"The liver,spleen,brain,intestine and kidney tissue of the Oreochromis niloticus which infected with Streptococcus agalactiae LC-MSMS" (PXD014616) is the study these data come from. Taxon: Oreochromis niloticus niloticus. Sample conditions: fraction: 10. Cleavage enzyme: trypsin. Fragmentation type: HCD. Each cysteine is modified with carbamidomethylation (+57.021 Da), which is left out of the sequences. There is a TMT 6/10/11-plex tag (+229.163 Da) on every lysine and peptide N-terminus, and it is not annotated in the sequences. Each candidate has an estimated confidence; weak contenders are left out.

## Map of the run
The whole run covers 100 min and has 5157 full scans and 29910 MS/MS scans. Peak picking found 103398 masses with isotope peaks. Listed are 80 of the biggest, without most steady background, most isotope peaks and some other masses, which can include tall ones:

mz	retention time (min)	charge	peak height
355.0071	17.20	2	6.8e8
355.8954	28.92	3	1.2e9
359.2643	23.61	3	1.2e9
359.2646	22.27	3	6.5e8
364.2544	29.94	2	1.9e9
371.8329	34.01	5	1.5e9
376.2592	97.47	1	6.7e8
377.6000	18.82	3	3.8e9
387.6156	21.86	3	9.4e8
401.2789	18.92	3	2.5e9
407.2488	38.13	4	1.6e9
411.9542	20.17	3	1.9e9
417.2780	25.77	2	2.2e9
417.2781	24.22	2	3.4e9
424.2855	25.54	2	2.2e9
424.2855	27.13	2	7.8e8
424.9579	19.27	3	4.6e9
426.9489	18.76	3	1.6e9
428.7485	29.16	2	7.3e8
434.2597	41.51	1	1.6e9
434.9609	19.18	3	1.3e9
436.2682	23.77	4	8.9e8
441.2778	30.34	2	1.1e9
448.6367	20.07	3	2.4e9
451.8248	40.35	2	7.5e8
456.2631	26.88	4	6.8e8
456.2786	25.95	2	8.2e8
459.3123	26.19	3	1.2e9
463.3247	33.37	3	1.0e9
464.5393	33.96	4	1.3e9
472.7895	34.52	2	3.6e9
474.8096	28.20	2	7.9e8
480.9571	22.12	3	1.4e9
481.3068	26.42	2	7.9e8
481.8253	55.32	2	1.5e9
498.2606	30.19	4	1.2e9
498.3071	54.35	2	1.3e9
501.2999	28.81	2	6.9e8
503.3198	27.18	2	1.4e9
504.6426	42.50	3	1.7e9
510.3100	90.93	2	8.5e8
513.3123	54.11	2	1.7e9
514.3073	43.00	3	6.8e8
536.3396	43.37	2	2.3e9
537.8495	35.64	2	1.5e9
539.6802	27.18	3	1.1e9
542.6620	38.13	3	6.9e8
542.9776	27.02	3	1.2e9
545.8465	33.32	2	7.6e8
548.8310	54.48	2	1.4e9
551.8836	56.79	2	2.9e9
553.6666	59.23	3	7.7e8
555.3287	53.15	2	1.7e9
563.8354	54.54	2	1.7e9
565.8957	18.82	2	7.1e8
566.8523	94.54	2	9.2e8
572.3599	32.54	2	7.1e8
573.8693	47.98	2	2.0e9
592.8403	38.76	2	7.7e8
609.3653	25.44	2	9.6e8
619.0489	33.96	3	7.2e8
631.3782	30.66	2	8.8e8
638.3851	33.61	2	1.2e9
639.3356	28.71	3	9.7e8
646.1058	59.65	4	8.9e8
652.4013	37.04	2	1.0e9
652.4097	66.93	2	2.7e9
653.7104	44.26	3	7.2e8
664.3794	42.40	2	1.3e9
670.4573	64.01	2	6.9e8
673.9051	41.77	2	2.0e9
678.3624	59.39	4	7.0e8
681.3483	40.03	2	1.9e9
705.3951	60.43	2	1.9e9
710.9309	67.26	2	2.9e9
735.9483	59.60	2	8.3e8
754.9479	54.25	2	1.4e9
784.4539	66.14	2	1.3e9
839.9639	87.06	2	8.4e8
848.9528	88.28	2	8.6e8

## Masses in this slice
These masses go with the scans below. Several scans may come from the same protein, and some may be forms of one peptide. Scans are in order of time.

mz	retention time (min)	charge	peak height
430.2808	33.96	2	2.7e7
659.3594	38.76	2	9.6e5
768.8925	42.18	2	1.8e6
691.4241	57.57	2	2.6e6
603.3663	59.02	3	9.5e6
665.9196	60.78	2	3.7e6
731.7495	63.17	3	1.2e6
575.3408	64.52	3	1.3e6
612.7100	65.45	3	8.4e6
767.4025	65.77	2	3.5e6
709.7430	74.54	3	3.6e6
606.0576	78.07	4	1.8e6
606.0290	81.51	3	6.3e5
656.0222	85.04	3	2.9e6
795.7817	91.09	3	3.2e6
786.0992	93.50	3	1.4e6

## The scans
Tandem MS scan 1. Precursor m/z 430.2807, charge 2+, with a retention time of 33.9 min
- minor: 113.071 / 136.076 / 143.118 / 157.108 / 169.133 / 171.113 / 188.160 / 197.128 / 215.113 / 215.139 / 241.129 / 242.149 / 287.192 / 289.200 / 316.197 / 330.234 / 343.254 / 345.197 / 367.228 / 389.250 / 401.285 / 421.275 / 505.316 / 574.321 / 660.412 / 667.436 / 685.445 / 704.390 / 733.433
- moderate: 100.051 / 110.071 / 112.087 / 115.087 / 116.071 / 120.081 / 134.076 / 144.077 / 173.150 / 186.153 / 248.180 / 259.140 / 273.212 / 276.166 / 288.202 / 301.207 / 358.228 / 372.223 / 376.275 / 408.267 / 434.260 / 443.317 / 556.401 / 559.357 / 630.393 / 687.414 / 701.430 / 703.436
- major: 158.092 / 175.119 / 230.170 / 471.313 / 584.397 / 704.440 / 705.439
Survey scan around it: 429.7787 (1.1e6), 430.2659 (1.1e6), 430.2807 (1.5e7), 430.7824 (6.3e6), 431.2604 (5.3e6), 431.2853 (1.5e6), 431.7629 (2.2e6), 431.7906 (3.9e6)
Ion assignments: none
Putative peptide: unassigned

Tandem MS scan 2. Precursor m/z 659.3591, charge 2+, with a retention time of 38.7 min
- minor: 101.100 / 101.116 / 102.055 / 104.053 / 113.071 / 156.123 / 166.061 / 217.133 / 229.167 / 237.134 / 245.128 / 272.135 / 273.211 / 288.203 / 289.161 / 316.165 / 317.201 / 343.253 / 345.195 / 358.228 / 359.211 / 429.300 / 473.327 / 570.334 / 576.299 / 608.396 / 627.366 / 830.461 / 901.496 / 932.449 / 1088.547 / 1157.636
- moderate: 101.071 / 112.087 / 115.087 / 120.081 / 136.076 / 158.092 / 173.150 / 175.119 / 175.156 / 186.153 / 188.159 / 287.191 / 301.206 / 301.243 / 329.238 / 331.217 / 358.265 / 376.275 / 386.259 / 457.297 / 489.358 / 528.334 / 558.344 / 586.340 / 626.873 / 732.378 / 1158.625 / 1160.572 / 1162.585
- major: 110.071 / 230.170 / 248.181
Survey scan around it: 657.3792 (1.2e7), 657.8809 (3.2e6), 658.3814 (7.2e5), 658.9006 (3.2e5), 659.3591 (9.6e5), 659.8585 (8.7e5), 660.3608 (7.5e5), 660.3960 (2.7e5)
Ion assignments: none
Putative peptide: unassigned

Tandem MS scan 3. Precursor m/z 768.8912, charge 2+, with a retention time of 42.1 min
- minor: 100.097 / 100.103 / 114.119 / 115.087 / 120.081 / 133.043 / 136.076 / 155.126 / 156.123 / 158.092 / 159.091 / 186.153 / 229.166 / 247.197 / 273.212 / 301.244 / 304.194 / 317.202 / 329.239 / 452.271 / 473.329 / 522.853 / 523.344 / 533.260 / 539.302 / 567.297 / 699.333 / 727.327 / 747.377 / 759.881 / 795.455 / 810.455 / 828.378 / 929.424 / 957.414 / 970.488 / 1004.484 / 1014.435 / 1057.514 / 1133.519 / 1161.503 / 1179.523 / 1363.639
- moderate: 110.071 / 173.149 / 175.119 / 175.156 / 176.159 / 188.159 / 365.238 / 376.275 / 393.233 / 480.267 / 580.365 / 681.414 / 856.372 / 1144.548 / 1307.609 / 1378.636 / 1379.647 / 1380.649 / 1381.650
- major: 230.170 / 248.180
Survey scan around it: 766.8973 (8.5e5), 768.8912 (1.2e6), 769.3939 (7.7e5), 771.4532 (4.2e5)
Ion assignments:
120.081  immonium F
133.043  immonium C(cam)
136.076  immonium Y
230.170  cleaved tag
365.238  a1
376.275  y1
393.233  b1
452.271  a2
480.267  b2
523.344  y2
539.302  a3
567.297  b3
580.365  y3
681.414  y4
699.333  a4
727.327  b4
759.881  precursor-18^2+
810.455  y5
828.378  a5
856.372  b5
929.424  a6
957.414  b6
970.488  y6
1014.435  b7
1057.514  y7
1133.519  a8
1144.548  y8
1161.503  b8
Putative peptide: YSSCETGFK (99%)
Protein: Cytosolic purine 5'-nucleotidase (nt5c2a, A0A669CKN4)

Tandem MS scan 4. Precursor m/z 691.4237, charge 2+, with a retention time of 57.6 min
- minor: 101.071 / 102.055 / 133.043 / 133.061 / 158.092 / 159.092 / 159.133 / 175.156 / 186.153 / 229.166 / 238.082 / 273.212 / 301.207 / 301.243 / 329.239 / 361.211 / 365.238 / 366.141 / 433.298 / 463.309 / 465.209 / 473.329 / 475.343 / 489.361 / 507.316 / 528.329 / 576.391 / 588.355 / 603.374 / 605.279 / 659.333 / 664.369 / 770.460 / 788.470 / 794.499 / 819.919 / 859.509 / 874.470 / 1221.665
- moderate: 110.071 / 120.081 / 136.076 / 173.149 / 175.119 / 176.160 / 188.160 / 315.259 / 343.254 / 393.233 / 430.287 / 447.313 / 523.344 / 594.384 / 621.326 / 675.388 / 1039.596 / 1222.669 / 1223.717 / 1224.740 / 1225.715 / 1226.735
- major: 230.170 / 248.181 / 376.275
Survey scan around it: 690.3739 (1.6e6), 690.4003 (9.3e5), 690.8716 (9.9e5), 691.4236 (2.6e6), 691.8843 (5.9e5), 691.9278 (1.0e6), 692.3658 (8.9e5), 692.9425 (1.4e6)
Ion assignments:
120.081  immonium F
230.170  cleaved tag
315.259  a1
343.254  b1
376.275  y1
430.287  b2
523.344  y2
588.355  b4
594.384  y3
675.388  b5
770.460  b6-18
788.470  b6
794.499  y5
859.509  b7
1039.596  y8
Putative peptide: ISGTSIAFK (99%)
Protein: MAP/microtubule affinity-regulating kinase 3 (MARK2, I3K7E0)

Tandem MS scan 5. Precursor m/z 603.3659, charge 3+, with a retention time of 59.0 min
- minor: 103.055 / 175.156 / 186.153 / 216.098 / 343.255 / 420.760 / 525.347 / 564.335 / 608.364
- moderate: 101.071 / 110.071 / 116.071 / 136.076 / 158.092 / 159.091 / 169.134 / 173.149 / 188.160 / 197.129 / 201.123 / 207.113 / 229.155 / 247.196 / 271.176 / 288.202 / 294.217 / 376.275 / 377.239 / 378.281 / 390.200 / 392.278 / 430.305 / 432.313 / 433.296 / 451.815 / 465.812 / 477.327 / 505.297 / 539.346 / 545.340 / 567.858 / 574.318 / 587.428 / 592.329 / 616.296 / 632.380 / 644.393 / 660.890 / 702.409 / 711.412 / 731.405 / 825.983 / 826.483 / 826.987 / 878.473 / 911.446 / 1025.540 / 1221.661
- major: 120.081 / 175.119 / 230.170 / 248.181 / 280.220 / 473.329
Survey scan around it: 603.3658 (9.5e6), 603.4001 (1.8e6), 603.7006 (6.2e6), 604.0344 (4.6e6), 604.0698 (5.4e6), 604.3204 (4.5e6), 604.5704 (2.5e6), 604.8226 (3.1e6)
Ion assignments:
120.081  immonium F
158.092  y1-17
175.119  y1
230.170  cleaved tag
271.176  y2-17
288.202  y2
294.217  b1^2+
392.278  b3^2+
465.812  b4^2+
539.346  b5^2+
545.340  y5
567.858  b6^2+
587.428  b1
632.380  b7^2+
660.890  b8^2+
702.409  b9-18^2+
711.412  b9^2+
731.405  y7
878.473  y8
1025.540  y9
1221.661  y11
Putative peptide: KPVFFGEGTVLR (99%)
Protein: Cytosolic purine 5'-nucleotidase (nt5c2a, A0A669CKN4)

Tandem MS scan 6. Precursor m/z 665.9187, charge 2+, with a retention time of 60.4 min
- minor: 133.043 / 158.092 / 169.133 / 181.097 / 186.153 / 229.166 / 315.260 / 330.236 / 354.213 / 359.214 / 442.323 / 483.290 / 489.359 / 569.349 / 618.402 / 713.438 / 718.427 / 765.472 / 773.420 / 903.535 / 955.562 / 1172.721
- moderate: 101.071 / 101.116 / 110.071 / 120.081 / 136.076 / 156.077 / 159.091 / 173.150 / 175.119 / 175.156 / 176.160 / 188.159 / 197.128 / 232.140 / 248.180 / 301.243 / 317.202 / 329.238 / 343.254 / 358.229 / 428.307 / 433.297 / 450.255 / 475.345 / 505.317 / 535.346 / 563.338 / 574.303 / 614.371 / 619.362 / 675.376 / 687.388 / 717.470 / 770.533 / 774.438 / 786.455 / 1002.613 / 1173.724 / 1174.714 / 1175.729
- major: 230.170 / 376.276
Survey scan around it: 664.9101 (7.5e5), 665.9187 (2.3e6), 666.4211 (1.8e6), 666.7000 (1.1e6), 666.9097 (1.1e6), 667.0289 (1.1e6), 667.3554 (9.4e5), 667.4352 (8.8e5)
Ion assignments:
230.170  cleaved tag
301.243  a1
329.238  b1
376.276  y1
428.307  b2
505.317  y2
614.371  b4
618.402  y3
713.438  b5
717.470  y4
903.535  y6
955.562  b7
Putative peptide: VVADVLEK (99%)
Protein: MCL1 apoptosis regulator, BCL2 family member b (mcl1b, A0A669C7T2)
Another precursor seems to contribute: ASGEIVYCGLVNEK [z=3] - b4 574.303, y3 619.362, b5 687.388, y4 718.427, b6 786.455

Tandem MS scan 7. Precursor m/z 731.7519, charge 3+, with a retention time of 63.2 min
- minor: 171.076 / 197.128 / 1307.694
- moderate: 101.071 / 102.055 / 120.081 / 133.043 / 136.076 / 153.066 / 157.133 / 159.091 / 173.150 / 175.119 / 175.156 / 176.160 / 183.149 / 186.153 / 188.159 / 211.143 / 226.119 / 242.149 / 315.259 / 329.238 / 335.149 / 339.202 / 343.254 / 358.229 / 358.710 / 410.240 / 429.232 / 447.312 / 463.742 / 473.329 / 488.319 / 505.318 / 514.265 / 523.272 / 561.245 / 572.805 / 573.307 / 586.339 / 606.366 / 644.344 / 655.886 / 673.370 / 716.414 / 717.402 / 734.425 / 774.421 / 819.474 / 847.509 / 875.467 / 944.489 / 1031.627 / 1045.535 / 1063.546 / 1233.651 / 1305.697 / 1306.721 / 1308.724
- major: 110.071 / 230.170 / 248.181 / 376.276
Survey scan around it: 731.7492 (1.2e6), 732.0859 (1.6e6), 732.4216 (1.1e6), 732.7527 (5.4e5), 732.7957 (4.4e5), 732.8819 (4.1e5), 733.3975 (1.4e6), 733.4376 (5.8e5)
Ion assignments:
101.071  immonium Q
102.055  immonium E
230.170  cleaved tag
358.229  b1
358.710  y4-18^2+
376.276  y1
505.318  y2
586.339  b3
606.366  y3
673.370  b4
716.414  y4-18
717.402  y4-17
734.425  y4
774.421  b5
847.509  y5
875.467  b6
944.489  b7-18
1031.627  y7
1045.535  b8-18
1063.546  b8
1233.651  b10
Putative peptide: QLDSTTSTVAILQTEK (99%)
Protein: General vesicular transport factor p115 (USO1, A0A669E2K0)

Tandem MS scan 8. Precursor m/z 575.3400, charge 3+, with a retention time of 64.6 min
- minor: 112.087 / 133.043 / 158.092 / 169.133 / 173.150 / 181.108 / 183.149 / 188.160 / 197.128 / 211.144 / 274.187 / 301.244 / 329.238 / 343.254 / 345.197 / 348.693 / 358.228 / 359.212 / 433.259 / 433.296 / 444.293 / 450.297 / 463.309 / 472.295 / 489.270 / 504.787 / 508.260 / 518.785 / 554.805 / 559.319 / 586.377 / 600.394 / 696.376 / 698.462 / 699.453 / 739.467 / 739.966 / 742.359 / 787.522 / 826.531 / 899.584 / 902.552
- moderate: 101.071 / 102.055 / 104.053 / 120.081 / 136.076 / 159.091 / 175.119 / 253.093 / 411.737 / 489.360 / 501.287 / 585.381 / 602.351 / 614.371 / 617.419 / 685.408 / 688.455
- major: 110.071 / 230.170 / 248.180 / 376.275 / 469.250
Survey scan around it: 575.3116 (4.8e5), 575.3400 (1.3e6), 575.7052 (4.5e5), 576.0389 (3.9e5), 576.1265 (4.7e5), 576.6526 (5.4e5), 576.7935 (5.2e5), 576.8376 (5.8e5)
Ion assignments:
101.071  immonium Q
110.071  immonium H
230.170  cleaved tag
253.093  internal HD
301.244  a1
329.238  b1
376.275  y1
411.737  b6^2+
469.250  b7^2+
489.360  y2
501.287  b3
518.785  b8^2+
586.377  a4
600.394  y3-17
614.371  b4
617.419  y3
685.408  b5
688.455  y4
787.522  y5
902.552  y6
Putative peptide: VGDLAHDVAQLK (99%)
Protein: Multimerin 2a (mmrn2a, A0A669DAA2)

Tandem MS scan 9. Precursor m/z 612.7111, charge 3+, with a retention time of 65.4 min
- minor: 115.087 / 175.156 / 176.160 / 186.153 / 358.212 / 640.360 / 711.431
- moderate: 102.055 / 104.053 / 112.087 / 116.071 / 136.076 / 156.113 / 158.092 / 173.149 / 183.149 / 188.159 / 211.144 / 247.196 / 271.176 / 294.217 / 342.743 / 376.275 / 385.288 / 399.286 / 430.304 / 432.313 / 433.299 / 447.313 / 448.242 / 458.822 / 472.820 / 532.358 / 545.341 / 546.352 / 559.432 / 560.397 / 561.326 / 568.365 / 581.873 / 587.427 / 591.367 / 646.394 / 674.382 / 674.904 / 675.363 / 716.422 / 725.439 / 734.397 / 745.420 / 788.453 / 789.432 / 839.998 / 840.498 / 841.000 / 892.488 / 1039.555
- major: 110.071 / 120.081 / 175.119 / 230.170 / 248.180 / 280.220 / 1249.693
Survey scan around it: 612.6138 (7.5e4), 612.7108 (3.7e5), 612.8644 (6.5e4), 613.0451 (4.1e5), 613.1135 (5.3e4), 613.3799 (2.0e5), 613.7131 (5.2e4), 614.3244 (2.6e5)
Ion assignments:
102.055  immonium E
112.087  immonium R-17
120.081  immonium F
158.092  y1-17
175.119  y1
230.170  cleaved tag
271.176  y2-17
294.217  b1^2+
342.743  b2^2+
358.212  internal PLF
399.286  b3^2+
472.820  b4^2+
545.341  y5
546.352  b5^2+
559.432  a1
581.873  b6^2+
587.427  b1
646.394  b7^2+
674.382  y6
674.904  b8^2+
716.422  b9-18^2+
745.420  y7
892.488  y8
1039.555  y9
1249.693  y11
Putative peptide: KPLFFAEGTVLR (99%)
Protein: a variant or close relative of Cytosolic purine 5'-nucleotidase (nt5c2a, A0A669CKN4)

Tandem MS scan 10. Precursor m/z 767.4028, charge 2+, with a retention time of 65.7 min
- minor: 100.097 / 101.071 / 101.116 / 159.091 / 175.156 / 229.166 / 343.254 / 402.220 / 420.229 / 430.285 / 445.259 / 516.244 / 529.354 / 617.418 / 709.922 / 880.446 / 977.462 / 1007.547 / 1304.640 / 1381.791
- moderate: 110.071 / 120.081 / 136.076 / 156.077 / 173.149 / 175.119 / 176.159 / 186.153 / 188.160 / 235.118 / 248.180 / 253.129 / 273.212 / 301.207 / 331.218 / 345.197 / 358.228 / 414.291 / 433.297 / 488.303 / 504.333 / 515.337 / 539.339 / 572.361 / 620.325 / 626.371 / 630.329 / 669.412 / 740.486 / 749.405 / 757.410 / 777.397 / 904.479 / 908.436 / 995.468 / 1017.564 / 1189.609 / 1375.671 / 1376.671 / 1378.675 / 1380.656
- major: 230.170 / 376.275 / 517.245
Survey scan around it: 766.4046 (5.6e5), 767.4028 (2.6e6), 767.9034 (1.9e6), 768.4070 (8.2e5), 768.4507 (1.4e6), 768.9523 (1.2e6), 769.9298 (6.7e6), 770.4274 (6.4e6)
Ion assignments:
120.081  immonium F
136.076  immonium Y
230.170  cleaved tag
345.197  b1
376.275  y1
402.220  b2
517.245  b3
539.339  y2
626.371  y3
630.329  b4
749.405  a5
757.410  y4
777.397  b5
880.446  a6
904.479  y5
908.436  b6
977.462  b7-18
995.468  b7
1017.564  y6
1189.609  y8
Putative peptide: DGDLFMSYK (99%)
Protein: Cytosolic purine 5'-nucleotidase (nt5c2a, A0A669CKN4)

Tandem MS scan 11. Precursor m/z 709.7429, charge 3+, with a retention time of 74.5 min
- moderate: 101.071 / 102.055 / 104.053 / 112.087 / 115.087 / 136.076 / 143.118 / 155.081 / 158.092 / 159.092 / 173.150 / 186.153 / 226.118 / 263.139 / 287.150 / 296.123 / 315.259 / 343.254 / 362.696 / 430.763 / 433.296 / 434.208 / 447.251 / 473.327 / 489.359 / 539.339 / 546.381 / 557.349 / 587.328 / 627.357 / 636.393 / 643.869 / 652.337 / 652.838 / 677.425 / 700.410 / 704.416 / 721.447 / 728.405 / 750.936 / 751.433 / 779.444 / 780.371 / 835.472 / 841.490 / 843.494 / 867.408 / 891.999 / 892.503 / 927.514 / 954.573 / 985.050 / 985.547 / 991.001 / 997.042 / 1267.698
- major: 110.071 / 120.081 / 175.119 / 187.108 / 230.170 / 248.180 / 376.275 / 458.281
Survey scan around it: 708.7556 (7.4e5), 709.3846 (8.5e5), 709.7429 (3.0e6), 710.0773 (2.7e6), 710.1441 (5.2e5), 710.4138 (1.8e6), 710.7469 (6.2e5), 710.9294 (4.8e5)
Ion assignments:
101.071  immonium Q
102.055  immonium E
112.087  immonium R-17
120.081  immonium F
158.092  y1-17
175.119  y1
230.170  cleaved tag
315.259  a1
343.254  b1
430.763  b5^2+
458.281  b2
539.339  b3-18
557.349  b3
587.328  b8^2+
627.357  y6
643.869  b9^2+
700.410  b10^2+
704.416  b4
728.405  y7
750.936  b11^2+
751.433  b11^2+ iso1
779.444  b12^2+
835.472  y15^2+
841.490  y8
843.494  b5-17
891.999  b14^2+
892.503  b14^2+ iso1
927.514  b15^2+
954.573  y9
1267.698  y12
Putative peptide: LDVFRPSEILTGPQAVR (99%)
Protein: Neural cell adhesion molecule L1 (LOC100712012, I3KBX0)

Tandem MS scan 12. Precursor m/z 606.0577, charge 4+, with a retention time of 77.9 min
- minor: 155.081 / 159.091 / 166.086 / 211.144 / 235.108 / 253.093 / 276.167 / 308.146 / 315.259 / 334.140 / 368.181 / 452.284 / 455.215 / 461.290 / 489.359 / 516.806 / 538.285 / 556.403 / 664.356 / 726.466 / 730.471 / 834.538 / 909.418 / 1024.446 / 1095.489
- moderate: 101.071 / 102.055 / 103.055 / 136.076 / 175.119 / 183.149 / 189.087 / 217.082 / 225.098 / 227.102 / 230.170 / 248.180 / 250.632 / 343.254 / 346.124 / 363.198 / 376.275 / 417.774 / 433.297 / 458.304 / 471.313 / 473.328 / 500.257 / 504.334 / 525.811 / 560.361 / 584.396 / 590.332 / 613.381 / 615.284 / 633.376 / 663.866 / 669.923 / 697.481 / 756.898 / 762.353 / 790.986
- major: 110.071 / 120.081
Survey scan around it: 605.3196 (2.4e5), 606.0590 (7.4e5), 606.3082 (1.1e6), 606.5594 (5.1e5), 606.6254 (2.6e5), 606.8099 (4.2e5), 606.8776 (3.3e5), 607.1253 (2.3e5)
Ion assignments:
101.071  immonium Q
102.055  immonium E
110.071  immonium H
120.081  immonium F
175.119  y1
189.087  internal ST
217.082  internal SE
225.098  internal HS
230.170  cleaved tag
250.632  y4^2+
253.093  internal DH
276.167  y2
308.146  y5^2+
315.259  a1
334.140  internal FAD
343.254  b1
346.124  internal SEE
363.198  y3
417.774  b5^2+
452.284  b6-18^2+
455.215  y7^2+
461.290  b6^2+
471.313  b2
500.257  y4
516.806  b7-18^2+
525.811  b7^2+
556.403  a3
584.396  b3
590.332  b8^2+
615.284  y5
663.866  b9^2+
697.481  b4
756.898  b11^2+
762.353  y6
834.538  b5
909.418  y7
1024.446  y8
1095.489  y9
Putative peptide: LQILHSEEFADFFDHSTR (99%)
Protein: Dynein cytoplasmic 1 intermediate chain 2 (DYNC1I2, A0A669E3L7)

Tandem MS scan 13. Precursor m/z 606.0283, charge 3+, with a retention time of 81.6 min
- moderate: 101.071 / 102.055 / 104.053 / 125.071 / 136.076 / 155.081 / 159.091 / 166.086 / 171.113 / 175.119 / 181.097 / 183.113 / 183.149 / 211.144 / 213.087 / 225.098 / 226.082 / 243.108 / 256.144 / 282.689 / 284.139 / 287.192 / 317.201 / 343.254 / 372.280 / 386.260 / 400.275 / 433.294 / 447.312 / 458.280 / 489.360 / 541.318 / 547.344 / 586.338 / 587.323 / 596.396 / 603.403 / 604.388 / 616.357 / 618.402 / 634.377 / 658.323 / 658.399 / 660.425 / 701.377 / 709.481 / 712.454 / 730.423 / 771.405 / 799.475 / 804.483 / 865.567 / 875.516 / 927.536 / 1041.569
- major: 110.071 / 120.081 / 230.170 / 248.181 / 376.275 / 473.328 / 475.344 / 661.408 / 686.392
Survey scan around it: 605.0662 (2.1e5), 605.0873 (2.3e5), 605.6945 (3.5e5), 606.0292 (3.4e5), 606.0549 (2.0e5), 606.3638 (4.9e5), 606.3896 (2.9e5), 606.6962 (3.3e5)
Ion assignments:
101.071  immonium Q
102.055  immonium E
230.170  cleaved tag
343.254  b1
376.275  y1
458.280  b2
475.344  y2
587.323  b3
604.388  y3
658.399  a4
661.408  y4
686.392  b4
799.475  b5
927.536  b6
1041.569  b7
Putative peptide: LDEVIQNIGEVK via the M+1 peak (99%)
Protein: Multimerin 2a (mmrn2a, A0A669DAA2)

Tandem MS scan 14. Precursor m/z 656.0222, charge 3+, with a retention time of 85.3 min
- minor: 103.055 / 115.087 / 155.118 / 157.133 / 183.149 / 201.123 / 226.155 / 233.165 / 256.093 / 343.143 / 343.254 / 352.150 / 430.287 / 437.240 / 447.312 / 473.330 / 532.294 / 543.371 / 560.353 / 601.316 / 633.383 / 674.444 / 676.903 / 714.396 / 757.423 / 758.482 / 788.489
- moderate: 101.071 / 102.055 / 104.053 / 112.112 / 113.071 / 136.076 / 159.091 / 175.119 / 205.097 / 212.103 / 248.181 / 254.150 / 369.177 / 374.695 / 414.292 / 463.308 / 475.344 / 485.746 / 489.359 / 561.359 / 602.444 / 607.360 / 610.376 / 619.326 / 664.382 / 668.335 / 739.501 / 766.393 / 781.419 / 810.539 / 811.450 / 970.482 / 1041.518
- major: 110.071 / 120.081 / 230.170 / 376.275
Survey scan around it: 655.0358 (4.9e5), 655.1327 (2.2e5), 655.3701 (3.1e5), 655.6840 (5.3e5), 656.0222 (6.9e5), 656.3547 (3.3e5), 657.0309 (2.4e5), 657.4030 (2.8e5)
Ion assignments: none
Putative peptide: not identified
Part of the spectrum fits: SSQSFFGALFGGSSK [z=3] - y1 376.275, y2 463.308, b3 532.294, y4 607.360, b4 619.326, y5 664.382, b5 766.393, y6 811.450, b7 970.482, b8 1041.518

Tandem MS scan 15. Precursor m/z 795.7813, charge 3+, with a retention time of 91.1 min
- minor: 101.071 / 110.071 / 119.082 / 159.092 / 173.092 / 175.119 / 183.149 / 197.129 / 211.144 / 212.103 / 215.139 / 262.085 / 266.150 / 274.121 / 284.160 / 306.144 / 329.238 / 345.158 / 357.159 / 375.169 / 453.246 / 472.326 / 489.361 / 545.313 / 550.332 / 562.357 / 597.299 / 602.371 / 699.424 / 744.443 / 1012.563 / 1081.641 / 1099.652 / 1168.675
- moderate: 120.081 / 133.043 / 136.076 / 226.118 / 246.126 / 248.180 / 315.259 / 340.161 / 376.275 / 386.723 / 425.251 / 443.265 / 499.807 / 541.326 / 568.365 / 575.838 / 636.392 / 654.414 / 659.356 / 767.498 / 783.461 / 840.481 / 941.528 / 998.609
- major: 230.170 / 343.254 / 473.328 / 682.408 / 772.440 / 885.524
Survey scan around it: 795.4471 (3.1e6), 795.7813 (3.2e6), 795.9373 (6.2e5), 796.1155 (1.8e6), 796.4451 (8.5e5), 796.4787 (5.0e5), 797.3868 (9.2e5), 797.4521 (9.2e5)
Ion assignments:
120.081  immonium F
133.043  immonium C(cam)
136.076  immonium Y
173.092  internal AT
197.129  internal LT-18
215.139  internal LT
230.170  cleaved tag
246.126  internal CL-28
262.085  internal TC
274.121  internal CL
306.144  internal TGF
329.238  b1
345.158  internal CLA
357.159  internal LTC-18
375.169  internal LTC
376.275  y1
473.328  y2
545.313  b3
636.392  y3
659.356  b4
744.443  a5
772.440  b5
783.461  y4
840.481  y5
885.524  b6
941.528  y6
998.609  b7
1012.563  y7
1081.641  b8-18
1099.652  b8
Putative peptide: VESNLILTCLATGFYPK via the M+1 peak (99%)
Protein: Class I histocompatibility antigen, F10 alpha chain (LOC100711798, A0A669F3U6)

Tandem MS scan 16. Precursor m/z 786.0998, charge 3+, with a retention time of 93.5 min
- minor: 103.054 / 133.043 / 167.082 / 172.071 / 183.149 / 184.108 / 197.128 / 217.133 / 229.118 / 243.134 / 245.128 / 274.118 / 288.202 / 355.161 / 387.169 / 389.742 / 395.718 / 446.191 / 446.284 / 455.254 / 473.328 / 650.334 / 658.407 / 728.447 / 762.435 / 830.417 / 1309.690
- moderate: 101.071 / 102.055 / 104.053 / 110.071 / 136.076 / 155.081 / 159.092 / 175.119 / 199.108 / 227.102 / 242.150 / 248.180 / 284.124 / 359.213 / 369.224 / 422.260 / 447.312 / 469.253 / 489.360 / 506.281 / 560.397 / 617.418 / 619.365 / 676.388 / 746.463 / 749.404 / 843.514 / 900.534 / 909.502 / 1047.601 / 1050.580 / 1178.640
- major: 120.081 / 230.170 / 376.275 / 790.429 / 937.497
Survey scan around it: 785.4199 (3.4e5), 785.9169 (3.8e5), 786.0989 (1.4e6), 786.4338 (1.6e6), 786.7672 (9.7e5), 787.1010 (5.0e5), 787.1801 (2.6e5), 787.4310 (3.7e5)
Ion assignments:
101.071  immonium Q
102.055  immonium E
104.053  immonium M
120.081  immonium F
155.081  internal GP
172.071  internal GN
199.108  internal PE-28
227.102  internal PE
230.170  cleaved tag
242.150  internal LQ
284.124  internal GPE
355.161  internal PEGA
359.213  b1
376.275  y1
422.260  y6^2+
489.360  y2
506.281  b2
560.397  y3
617.418  y4
619.365  b3
676.388  b4
728.447  y5-18
746.463  y5
762.435  a5
790.429  b5
843.514  y6
900.534  y7
909.502  a6
937.497  b6
1047.601  y8
1050.580  b7
1178.640  b8
1309.690  b9
Putative peptide: EFIGNFLQMFGPEGALK (99%)
Protein: choline-phosphate cytidylyltransferase (PCYT1A, A0A669C0N4)

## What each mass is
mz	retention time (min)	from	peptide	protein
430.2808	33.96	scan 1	not assigned	-
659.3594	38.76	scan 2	not assigned	-
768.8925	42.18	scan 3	YSSCETGFK	nt5c2a
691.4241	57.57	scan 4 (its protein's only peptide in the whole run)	ISGTSIAFK	MARK2 (rests on one peptide)
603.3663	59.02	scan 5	KPVFFGEGTVLR	nt5c2a
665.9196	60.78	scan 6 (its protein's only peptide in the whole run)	VVADVLEK	mcl1b (rests on one peptide)
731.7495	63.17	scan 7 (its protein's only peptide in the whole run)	QLDSTTSTVAILQTEK	USO1 (rests on one peptide)
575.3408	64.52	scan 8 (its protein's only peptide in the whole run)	VGDLAHDVAQLK	mmrn2a (rests on one peptide)
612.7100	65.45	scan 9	KPLFFAEGTVLR	a variant or close relative of nt5c2a
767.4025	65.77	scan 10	DGDLFMSYK	nt5c2a
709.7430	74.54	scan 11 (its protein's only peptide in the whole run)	LDVFRPSEILTGPQAVR	Neural cell adhesion molecule L1 (I3KBX0) (rests on one peptide)
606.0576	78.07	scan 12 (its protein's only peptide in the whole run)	LQILHSEEFADFFDHSTR	DYNC1I2 (rests on one peptide)
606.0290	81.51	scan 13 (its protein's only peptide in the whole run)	LDEVIQNIGEVK via the M+1 peak	mmrn2a (rests on one peptide)
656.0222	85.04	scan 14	not assigned	-
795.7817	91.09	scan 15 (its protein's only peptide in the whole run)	VESNLILTCLATGFYPK via the M+1 peak	Class I histocompatibility antigen, F10 alpha chain (A0A669F3U6) (rests on one peptide)
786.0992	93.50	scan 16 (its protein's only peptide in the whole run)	EFIGNFLQMFGPEGALK	PCYT1A (rests on one peptide)

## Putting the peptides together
- Scans 3, 5, 9 and 10: 4 peptides of Cytosolic purine 5'-nucleotidase (nt5c2a, A0A669CKN4) or of its close relatives.
- Scans 8 and 13: 2 peptides of Multimerin 2a (mmrn2a, A0A669DAA2). These scans cover residues 210-221 and 249-260 of its 895 residues.